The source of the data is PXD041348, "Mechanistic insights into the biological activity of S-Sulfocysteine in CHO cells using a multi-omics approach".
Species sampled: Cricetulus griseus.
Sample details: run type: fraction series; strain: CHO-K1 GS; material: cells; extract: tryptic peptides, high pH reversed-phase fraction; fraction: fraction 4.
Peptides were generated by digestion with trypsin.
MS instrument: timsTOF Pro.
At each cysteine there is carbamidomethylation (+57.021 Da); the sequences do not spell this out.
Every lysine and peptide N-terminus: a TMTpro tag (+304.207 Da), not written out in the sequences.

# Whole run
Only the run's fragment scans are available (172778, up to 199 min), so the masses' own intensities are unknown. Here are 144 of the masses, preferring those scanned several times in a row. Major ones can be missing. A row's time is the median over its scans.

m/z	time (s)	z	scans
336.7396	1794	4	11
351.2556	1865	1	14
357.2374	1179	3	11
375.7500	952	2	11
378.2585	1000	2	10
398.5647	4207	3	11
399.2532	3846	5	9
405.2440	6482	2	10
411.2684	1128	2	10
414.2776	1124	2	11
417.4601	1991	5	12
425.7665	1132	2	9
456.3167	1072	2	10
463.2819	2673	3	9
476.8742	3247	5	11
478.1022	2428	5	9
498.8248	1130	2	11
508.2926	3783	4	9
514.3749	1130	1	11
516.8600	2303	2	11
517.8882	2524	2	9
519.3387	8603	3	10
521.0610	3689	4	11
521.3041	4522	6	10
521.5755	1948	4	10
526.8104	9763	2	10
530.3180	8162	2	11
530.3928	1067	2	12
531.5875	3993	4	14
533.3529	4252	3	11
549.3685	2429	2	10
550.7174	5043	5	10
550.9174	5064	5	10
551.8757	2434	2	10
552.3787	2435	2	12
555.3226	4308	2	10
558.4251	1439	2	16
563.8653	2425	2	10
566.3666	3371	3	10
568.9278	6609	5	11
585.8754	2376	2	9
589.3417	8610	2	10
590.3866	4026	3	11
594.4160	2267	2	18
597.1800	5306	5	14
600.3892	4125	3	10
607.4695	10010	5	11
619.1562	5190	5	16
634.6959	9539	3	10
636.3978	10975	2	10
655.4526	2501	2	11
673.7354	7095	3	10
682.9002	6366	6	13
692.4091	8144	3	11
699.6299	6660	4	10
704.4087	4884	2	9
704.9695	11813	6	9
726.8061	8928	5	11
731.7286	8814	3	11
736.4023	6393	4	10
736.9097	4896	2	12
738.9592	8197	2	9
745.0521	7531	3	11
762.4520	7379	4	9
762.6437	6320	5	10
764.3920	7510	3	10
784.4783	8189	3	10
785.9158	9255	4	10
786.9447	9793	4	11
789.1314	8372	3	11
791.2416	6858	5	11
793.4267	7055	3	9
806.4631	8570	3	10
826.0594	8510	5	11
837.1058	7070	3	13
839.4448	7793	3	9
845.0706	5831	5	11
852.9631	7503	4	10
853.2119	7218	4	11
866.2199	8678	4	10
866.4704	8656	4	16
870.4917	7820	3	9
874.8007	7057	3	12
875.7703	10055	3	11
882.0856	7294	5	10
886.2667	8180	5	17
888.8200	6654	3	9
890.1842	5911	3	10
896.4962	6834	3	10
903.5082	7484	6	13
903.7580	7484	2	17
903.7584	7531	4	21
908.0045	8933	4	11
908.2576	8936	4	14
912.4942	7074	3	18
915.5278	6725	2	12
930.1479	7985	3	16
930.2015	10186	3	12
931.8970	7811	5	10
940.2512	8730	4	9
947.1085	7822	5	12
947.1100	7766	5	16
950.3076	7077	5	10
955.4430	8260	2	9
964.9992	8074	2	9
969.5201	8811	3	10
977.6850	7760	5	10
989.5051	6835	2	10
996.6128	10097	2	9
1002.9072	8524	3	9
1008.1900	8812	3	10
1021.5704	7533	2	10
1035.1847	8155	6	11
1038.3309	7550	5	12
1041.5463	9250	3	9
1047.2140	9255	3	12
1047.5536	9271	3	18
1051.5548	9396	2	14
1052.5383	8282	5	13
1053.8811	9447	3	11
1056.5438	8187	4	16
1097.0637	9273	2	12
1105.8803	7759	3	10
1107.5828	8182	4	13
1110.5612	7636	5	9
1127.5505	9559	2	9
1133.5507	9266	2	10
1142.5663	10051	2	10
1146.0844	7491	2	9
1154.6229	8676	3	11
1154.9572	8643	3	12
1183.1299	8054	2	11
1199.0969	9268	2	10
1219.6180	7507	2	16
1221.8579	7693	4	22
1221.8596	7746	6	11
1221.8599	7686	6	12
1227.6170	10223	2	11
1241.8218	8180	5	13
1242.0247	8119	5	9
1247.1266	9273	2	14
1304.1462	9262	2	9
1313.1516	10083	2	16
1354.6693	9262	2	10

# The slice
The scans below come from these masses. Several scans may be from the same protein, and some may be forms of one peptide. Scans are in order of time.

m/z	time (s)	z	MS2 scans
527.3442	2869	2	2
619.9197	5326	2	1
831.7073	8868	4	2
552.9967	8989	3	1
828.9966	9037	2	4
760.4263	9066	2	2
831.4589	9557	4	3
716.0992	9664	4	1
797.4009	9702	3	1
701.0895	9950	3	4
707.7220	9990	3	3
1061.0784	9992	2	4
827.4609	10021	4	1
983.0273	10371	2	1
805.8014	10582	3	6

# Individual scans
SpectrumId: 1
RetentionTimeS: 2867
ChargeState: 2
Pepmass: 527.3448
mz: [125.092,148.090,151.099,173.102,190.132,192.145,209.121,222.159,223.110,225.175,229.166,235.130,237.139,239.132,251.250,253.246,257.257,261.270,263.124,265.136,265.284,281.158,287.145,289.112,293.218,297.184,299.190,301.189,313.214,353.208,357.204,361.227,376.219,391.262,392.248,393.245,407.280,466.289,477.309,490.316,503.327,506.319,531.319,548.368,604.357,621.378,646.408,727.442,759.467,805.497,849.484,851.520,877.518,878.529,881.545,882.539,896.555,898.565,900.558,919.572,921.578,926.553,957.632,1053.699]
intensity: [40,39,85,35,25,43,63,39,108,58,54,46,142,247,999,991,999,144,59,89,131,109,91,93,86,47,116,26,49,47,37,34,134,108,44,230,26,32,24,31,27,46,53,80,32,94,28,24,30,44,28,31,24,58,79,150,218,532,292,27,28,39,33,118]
Proposed peptide: no confident match

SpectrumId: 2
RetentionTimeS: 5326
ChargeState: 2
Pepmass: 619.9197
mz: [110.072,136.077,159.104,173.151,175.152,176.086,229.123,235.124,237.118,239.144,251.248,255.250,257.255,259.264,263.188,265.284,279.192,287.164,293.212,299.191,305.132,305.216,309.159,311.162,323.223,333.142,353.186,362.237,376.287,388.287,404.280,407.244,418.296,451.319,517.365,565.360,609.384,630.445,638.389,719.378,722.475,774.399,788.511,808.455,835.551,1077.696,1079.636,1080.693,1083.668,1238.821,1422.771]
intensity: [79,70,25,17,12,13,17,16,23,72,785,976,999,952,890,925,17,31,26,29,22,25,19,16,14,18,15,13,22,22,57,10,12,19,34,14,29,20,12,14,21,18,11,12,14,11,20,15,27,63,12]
Proposed peptide: unknown

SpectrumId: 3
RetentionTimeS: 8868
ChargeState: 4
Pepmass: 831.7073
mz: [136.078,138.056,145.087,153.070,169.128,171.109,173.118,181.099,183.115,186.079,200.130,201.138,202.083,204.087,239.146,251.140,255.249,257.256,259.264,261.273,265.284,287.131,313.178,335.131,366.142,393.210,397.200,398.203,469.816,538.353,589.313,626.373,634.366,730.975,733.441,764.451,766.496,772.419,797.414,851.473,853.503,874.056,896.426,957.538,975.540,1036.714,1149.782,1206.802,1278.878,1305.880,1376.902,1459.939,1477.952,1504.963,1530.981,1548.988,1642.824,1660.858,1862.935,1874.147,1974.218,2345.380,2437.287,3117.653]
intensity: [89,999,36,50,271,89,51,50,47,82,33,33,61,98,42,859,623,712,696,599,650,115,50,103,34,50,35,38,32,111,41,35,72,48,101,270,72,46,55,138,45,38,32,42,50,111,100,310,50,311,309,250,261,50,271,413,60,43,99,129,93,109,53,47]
Proposed peptide: LSEVQNMASEEKLEQLLSSM[+15.9949]K selected as M+1 - 50%
Protein: Isocitrate dehydrogenase [NAD] subunit, mitochondrial (Idh3b, G3H450), if the peptide is right
Annotated peaks: 772.419 -> y4, 634.366 -> b3, 733.441 -> b4, 975.540 -> b6, 957.538 -> b6-H2O

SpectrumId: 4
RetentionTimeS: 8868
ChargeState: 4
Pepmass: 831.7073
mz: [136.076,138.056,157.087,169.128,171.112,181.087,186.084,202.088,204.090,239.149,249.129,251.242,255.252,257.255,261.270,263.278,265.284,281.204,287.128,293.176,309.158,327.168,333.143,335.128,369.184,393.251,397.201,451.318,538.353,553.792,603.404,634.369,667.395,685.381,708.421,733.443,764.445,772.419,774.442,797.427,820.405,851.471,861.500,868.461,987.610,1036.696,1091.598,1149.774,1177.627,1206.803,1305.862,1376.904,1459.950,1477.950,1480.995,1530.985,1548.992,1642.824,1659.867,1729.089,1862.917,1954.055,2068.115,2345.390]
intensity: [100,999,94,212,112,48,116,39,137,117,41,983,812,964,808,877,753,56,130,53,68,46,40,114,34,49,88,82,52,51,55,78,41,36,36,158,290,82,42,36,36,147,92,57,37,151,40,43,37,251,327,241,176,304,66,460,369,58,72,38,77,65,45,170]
Proposed peptide: LSEVQNMASEEKLEQLLSSM[+15.9949]K selected as M+1 - 85%
Protein: Isocitrate dehydrogenase [NAD] subunit, mitochondrial (Idh3b, G3H450)
Annotated peaks: 451.318 -> y1, 685.381 -> y3, 772.419 -> y4, 634.369 -> b3, 733.443 -> b4, 861.500 -> b5, 1177.627 -> b8, 2068.115 -> b13, 708.421 -> y4-CH4SO, 868.461 -> y5-NH3

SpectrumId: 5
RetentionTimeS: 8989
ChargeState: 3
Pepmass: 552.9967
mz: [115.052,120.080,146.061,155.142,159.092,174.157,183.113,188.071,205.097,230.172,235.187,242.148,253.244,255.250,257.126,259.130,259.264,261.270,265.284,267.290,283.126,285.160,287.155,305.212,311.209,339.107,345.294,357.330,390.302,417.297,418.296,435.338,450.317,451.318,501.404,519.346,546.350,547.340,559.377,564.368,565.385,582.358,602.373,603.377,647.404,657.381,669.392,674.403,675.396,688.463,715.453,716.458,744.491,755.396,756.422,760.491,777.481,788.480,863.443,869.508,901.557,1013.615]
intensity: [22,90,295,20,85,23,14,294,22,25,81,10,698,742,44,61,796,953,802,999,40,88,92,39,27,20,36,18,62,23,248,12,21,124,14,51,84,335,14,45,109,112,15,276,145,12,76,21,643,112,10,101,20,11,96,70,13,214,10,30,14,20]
Proposed peptide: LEQLLSSMK - 99%
Protein: Isocitrate dehydrogenase [NAD] subunit, mitochondrial (Idh3b, G3H450)
Annotated peaks: 451.318 -> y1, 582.358 -> y2, 669.392 -> y3, 756.422 -> y4, 869.508 -> y5, 418.296 -> b1, 547.340 -> b2, 675.396 -> b3, 788.480 -> b4, 901.557 -> b5, 657.381 -> b3-H2O, 390.302 -> a1, 519.346 -> a2, 647.404 -> a3, 760.491 -> a4, 305.212 -> intact tag

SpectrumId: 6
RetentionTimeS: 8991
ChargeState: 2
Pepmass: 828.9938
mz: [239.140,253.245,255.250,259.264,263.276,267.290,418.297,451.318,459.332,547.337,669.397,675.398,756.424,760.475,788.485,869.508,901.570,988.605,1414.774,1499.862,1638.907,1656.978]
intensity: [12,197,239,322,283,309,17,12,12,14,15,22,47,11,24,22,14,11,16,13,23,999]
Same neutral mass as scan 5, at another charge and at about the same time. The peaks in common include scan 5's b2, b3, b4, b5, y1, y3, y4 and y5.
Proposed peptide: LEQLLSSMK - 90%
Protein: Isocitrate dehydrogenase [NAD] subunit, mitochondrial (Idh3b, G3H450)
Annotated peaks: 451.318 -> y1, 669.397 -> y3, 756.424 -> y4, 869.508 -> y5, 418.297 -> b1, 547.337 -> b2, 675.398 -> b3, 788.485 -> b4, 901.570 -> b5, 988.605 -> b6, 1656.978 -> precursor

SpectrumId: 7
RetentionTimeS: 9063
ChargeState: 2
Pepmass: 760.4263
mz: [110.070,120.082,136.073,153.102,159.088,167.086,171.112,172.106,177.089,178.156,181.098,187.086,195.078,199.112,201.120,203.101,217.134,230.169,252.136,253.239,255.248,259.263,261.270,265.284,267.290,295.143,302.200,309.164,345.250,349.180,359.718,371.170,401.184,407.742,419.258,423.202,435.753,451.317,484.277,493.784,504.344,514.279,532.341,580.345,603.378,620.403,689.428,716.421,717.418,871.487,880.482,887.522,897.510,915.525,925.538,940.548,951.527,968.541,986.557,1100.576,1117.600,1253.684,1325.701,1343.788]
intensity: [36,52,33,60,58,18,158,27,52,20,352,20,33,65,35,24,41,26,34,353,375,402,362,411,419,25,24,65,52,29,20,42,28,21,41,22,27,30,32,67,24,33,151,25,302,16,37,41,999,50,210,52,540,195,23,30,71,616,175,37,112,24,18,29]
Proposed peptide: NIANPTAMLLSA - 99%
Protein: Isocitrate dehydrogenase [NAD] subunit, mitochondrial (Idh3b, G3H450)
Annotated peaks: 177.089 -> y2, 419.258 -> b1, 532.341 -> b2, 603.378 -> b3, 717.418 -> b4, 915.525 -> b6, 986.557 -> b7, 1117.600 -> b8, 1343.788 -> b10, 897.510 -> b6-H2O, 968.541 -> b7-H2O, 1100.576 -> b8-NH3, 504.344 -> a2, 689.428 -> a4, 887.522 -> a6, 401.184 -> internal-PTAM

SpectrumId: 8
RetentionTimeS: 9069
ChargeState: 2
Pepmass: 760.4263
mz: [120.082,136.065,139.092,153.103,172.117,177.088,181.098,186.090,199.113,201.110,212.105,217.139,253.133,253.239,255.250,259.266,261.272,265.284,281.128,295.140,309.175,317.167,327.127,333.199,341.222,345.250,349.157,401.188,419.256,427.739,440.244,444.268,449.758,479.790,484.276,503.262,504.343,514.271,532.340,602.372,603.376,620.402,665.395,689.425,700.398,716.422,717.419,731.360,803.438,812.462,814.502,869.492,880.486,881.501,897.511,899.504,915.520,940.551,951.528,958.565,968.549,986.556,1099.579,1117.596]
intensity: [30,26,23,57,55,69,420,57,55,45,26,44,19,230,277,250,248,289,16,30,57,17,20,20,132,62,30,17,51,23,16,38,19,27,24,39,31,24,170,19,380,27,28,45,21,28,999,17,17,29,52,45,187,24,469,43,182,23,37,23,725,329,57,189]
Same precursor as scan 7 and at about the same time. The peaks in common include scan 7's b1, b2, b3, b4, b6, b7, b8 and y2.
Proposed peptide: NIANPTAMLLSA - 99%
Protein: Isocitrate dehydrogenase [NAD] subunit, mitochondrial (Idh3b, G3H450)
Annotated peaks: 177.088 -> y2, 803.438 -> y8, 419.256 -> b1, 532.340 -> b2, 603.376 -> b3, 717.419 -> b4, 915.520 -> b6, 986.556 -> b7, 1117.596 -> b8, 700.398 -> b4-NH3, 897.511 -> b6-H2O, 968.549 -> b7-H2O, 1099.579 -> b8-H2O, 504.343 -> a2, 689.425 -> a4, 958.565 -> a7, 514.271 -> internal-PTAML

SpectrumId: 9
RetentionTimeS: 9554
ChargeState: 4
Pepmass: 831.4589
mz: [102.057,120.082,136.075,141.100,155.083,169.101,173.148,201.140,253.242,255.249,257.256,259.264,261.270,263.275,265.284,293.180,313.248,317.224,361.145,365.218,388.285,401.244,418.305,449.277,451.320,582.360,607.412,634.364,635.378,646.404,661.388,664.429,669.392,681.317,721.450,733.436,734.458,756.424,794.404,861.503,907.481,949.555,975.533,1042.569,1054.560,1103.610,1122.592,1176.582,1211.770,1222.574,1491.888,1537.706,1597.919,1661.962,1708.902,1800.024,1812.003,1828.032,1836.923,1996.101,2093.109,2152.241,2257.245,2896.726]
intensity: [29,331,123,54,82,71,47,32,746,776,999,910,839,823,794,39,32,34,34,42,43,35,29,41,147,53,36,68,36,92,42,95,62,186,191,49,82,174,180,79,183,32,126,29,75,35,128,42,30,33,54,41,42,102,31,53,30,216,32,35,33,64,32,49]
Compared with scan 6, this peptide measures about 1665.83 Da heavier. The peaks in common include scan 6's b1, y1, y3 and y4.
Proposed peptide: LSEVQNM[+15.9949]ASEEKLEQLLSSMK - 90%
Protein: Isocitrate dehydrogenase [NAD] subunit, mitochondrial (Idh3b, G3H450)
Annotated peaks: 451.320 -> y1, 582.360 -> y2, 669.392 -> y3, 756.424 -> y4, 418.305 -> b1, 634.364 -> b3, 733.436 -> b4, 861.503 -> b5, 975.533 -> b6, 1122.592 -> b7, 1042.569 -> b13^2, 1176.582 -> b8-NH3

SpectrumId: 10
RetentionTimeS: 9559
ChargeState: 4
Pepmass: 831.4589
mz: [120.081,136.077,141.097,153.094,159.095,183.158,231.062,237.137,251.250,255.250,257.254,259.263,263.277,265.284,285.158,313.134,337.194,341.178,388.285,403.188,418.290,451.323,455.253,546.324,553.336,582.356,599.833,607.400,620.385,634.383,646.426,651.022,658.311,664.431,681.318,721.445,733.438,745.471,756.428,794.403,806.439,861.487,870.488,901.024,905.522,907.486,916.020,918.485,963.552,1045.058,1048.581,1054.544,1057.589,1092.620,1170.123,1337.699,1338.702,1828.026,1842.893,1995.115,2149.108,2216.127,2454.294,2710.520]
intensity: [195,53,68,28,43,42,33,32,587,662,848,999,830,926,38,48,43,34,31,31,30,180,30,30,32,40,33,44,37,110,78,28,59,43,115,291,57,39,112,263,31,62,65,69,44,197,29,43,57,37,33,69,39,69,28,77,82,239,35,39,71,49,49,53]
Same precursor as scan 9 and at about the same time. Recurring here: scan 9's b4, b5, y1, y2 and y4.
Proposed peptide: LSEVQNM[+15.9949]ASEEKLEQLLSSMK - 90%
Protein: Isocitrate dehydrogenase [NAD] subunit, mitochondrial (Idh3b, G3H450)
Annotated peaks: 451.323 -> y1, 582.356 -> y2, 756.428 -> y4, 634.383 -> b3, 733.438 -> b4, 861.487 -> b5, 2454.294 -> b16, 1092.620 -> y7-H2O

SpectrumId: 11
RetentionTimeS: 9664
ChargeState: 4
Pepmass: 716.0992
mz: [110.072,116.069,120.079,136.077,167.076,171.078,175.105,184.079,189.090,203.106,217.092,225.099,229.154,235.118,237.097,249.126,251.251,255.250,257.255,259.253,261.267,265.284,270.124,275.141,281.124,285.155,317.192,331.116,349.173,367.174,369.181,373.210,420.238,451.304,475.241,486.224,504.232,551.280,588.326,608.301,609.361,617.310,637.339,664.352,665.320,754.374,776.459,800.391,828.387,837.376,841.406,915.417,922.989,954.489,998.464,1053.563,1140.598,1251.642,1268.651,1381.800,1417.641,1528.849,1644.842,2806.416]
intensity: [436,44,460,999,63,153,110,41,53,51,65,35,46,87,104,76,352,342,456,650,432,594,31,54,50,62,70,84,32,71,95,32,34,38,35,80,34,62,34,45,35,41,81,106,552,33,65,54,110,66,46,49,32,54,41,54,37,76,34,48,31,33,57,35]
Proposed peptide: DMGGYSTTTDFIQSVISHLHPHGG - 99%
Protein: Isocitrate dehydrogenase [NAD] subunit, mitochondrial (Idh3b, G3H450)
Annotated peaks: 270.124 -> y3, 367.174 -> y4, 504.232 -> y5, 617.310 -> y6, 754.374 -> y7, 841.406 -> y8, 954.489 -> y9, 1053.563 -> y10, 1140.598 -> y11, 1268.651 -> y12, 420.238 -> b1, 551.280 -> b2, 608.301 -> b3, 665.320 -> b4, 828.387 -> b5, 915.417 -> b6, 1251.642 -> y12-NH3, 998.464 -> b7-H2O, 800.391 -> a5, 475.241 -> internal-SHLH, 110.072 -> imm H, 120.079 -> imm F, 136.077 -> imm Y

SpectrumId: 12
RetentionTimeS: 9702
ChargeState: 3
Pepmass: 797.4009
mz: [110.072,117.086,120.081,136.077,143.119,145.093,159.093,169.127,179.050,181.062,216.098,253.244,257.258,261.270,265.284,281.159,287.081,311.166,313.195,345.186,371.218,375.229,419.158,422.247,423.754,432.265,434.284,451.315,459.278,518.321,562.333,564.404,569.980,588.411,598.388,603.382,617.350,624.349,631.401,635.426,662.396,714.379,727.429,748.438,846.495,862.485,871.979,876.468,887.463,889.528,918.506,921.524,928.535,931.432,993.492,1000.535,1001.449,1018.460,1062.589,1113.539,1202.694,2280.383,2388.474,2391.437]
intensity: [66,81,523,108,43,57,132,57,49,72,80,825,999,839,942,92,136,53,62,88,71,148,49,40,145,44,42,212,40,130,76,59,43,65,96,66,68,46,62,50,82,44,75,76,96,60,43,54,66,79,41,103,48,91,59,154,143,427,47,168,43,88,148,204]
Proposed peptide: FFDCGSLVCLCEFK - 99%
Protein: p21-activated protein kinase-interacting protein 1 (Pak1ip1, G3HST8)
Annotated peaks: 451.315 -> y1, 598.388 -> y2, 727.429 -> y3, 887.463 -> y4, 1000.535 -> y5, 714.379 -> b3, 931.432 -> b5, 1018.460 -> b6, 1113.539 -> b7-H2O, 120.081 -> imm F

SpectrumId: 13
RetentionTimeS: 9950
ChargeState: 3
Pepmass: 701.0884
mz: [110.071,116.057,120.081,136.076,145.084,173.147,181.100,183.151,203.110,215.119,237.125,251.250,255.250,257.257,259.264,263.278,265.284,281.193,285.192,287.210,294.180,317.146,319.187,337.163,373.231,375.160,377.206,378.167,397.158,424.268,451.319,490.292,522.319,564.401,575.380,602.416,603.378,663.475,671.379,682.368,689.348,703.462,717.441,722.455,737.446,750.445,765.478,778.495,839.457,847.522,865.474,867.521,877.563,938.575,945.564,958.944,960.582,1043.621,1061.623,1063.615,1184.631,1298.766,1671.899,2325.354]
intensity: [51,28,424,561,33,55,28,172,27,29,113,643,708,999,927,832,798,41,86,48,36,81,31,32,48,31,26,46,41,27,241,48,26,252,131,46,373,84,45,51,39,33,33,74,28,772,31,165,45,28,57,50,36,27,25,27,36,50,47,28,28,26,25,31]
Proposed peptide: QGIFPITYVDVLK - 99%
Protein: Sorbin and SH3 domain-containing protein 1 isoform X18 (Sorbs1, A0A9J7K356)
Annotated peaks: 451.319 -> y1, 564.401 -> y2, 663.475 -> y3, 778.495 -> y4, 877.563 -> y5, 490.292 -> b2, 603.378 -> b3, 750.445 -> b4, 960.582 -> b6, 1061.623 -> b7, 1043.621 -> b7-H2O, 575.380 -> a3, 378.167 -> internal-YVD, 689.348 -> internal-PITYVD, 120.081 -> imm F, 136.076 -> imm Y

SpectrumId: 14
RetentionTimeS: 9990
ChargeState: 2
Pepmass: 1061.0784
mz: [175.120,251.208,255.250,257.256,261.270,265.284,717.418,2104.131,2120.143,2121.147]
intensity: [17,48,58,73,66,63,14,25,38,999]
Proposed peptide: NIANPTAMLLSASNMLR - 60%
Protein: Isocitrate dehydrogenase [NAD] subunit, mitochondrial (Idh3b, G3H450), if the peptide is right
Annotated peaks: 175.120 -> y1, 717.418 -> b4, 2121.147 -> precursor

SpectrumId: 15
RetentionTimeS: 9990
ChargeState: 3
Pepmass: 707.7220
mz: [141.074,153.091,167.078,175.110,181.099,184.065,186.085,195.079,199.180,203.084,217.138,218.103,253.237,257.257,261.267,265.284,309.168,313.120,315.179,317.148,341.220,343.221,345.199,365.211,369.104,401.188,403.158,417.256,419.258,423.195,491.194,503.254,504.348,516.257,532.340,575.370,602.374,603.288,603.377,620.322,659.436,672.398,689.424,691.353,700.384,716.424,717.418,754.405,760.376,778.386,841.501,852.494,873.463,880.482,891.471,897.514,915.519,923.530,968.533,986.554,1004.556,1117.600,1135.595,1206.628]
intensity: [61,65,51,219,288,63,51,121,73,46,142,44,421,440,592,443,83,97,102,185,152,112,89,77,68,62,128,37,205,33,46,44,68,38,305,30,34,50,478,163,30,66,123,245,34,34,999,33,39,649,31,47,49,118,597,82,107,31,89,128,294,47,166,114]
Compared with scan 7, the neutral mass is about 601.31 Da heavier. The peaks in common include scan 7's b1, b2, b3, b4, b6, b7 and b8. Shifted by that mass: scan 7's y2 to 778.386 (y7 here).
Proposed peptide: NIANPTAMLLSASNMLR - 99%
Protein: Isocitrate dehydrogenase [NAD] subunit, mitochondrial (Idh3b, G3H450)
Annotated peaks: 620.322 -> y5, 691.353 -> y6, 778.386 -> y7, 891.471 -> y8, 1004.556 -> y9, 1135.595 -> y10, 1206.628 -> y11, 419.258 -> b1, 532.340 -> b2, 603.377 -> b3, 717.418 -> b4, 915.519 -> b6, 986.554 -> b7, 1117.600 -> b8, 516.257 -> y4-NH3, 603.288 -> y5-NH3, 760.376 -> y7-H2O, 873.463 -> y8-H2O, 897.514 -> b6-H2O, 504.348 -> a2, 689.424 -> a4, 186.085 -> internal-AN, 203.084 -> internal-AM

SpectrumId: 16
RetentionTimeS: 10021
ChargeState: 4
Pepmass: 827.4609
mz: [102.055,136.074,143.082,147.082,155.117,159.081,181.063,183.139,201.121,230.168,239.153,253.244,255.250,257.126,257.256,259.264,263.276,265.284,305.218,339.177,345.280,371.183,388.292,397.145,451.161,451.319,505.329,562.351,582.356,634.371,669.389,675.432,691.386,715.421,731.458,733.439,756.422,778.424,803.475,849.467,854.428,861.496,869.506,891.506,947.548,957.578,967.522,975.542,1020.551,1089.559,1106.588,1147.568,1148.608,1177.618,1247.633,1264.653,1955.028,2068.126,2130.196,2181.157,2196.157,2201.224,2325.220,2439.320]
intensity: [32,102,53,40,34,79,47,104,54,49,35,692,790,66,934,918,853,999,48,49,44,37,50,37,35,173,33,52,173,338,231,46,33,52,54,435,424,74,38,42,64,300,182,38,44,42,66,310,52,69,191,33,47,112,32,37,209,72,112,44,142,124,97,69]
Compared with scan 9, the neutral mass is about 15.99 Da lighter. The peaks in common include scan 9's b3, b4, b5, b6, y1, y2, y3 and y4. Shifted by that mass: that scan's b7 to 1106.588.
Proposed peptide: LSEVQNMASEEKLEQLLSSMK - 99%
Protein: Isocitrate dehydrogenase [NAD] subunit, mitochondrial (Idh3b, G3H450)
Annotated peaks: 451.319 -> y1, 582.356 -> y2, 669.389 -> y3, 756.422 -> y4, 869.506 -> y5, 2130.196 -> y13, 2201.224 -> y14, 505.329 -> b2, 634.371 -> b3, 733.439 -> b4, 861.496 -> b5, 975.542 -> b6, 1106.588 -> b7, 1177.618 -> b8, 1264.653 -> b9, 1955.028 -> b12, 2068.126 -> b13, 2325.220 -> b15, 715.421 -> b4-H2O, 1089.559 -> b7-NH3, 1247.633 -> b9-NH3, 947.548 -> a6, 675.432 -> internal-EKL, 778.424 -> internal-SEEK, 102.055 -> imm E

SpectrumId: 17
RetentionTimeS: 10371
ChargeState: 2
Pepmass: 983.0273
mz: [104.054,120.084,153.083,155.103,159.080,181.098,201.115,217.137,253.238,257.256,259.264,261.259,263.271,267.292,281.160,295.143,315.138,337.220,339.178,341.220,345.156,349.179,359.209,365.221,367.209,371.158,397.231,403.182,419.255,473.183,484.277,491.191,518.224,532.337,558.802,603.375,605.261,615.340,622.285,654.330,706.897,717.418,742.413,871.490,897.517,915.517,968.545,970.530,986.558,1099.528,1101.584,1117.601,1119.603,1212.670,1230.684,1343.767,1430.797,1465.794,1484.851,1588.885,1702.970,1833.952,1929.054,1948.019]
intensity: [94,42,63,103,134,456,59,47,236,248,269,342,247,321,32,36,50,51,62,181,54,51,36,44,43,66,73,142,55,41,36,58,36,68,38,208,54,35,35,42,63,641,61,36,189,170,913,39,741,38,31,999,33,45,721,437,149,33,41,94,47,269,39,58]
Compared with scan 15, this peptide measures about 156.10 Da lighter. Shared peaks include that scan's b1, b2, b3, b4, b6, b7 and b8. Shifted by that mass: scan 15's y7 to 622.285 (y6 here).
Proposed peptide: NIANPTAMLLSASNML - 99%
Protein: Isocitrate dehydrogenase [NAD] subunit, mitochondrial (Idh3b, G3H450)
Annotated peaks: 622.285 -> y6, 419.255 -> b1, 532.337 -> b2, 603.375 -> b3, 717.418 -> b4, 915.517 -> b6, 986.558 -> b7, 1117.601 -> b8, 1230.684 -> b9, 1343.767 -> b10, 1430.797 -> b11, 1588.885 -> b13, 1833.952 -> b15, 518.224 -> y5-NH3, 605.261 -> y6-NH3, 897.517 -> b6-H2O, 968.545 -> b7-H2O, 1212.670 -> b9-H2O, 104.054 -> imm M

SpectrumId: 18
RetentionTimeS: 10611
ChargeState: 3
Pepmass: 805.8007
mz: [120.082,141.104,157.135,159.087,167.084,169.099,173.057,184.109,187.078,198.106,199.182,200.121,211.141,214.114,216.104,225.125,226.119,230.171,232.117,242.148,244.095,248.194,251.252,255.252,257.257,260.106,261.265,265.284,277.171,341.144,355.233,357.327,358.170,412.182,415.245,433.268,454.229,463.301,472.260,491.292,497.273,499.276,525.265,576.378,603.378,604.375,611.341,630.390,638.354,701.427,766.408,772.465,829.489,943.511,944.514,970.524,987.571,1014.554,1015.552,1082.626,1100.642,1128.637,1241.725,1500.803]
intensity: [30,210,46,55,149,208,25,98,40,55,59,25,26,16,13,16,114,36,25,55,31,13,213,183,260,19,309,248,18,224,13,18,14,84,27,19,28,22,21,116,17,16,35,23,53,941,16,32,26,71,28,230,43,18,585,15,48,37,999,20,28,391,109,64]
Proposed peptide: ASLQTVDIRLAQLEDLIGR - 55%; PLFFGEGTVLRQVDTK - 15%
Protein: Transient receptor potential cation channel subfamily M member 3 (LOC100770216, A0A9J7GVA2), if the peptide is right
Annotated peaks, assuming the first: 943.511 -> y8, 472.260 -> y8^2, 1014.554 -> y9, 576.378 -> b3, 701.427 -> b10^2, 499.276 -> y9-NH3^2, 970.524 -> b15-H2O^2

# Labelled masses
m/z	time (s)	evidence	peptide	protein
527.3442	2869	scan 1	unlabelled	-
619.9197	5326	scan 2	unlabelled	-
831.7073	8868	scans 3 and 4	LSEVQNMASEEKLEQLLSSM[+15.9949]K selected as M+1	Idh3b
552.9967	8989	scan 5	LEQLLSSMK	Idh3b
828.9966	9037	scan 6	LEQLLSSMK	Idh3b
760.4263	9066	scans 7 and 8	NIANPTAMLLSA	Idh3b
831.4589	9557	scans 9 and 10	LSEVQNM[+15.9949]ASEEKLEQLLSSMK	Idh3b
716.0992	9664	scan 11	DMGGYSTTTDFIQSVISHLHPHGG	Idh3b
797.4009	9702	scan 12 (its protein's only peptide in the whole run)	FFDCGSLVCLCEFK	Pak1ip1 (rests on one peptide)
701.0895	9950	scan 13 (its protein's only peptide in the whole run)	QGIFPITYVDVLK	Sorbs1 (rests on one peptide)
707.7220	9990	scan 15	NIANPTAMLLSASNMLR	Idh3b
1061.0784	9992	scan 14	NIANPTAMLLSASNMLR (uncertain)	Idh3b, if the peptide is right
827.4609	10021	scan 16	LSEVQNMASEEKLEQLLSSMK	Idh3b
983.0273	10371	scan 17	NIANPTAMLLSASNML	Idh3b
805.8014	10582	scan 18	ASLQTVDIRLAQLEDLIGR (uncertain)	Transient receptor potential cation channel subfamily M member 3 (A0A9J7GVA2), if the peptide is right

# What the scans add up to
- Scans 4, 5, 6, 7, 8, 9, 10, 11, 15, 16 and 17: 6 peptides of Isocitrate dehydrogenase [NAD] subunit, mitochondrial (Idh3b, G3H450). These scans cover residues 85-105, 318-334 and 362-385 of its 385 residues. Scans 3 and 14 may belong here too.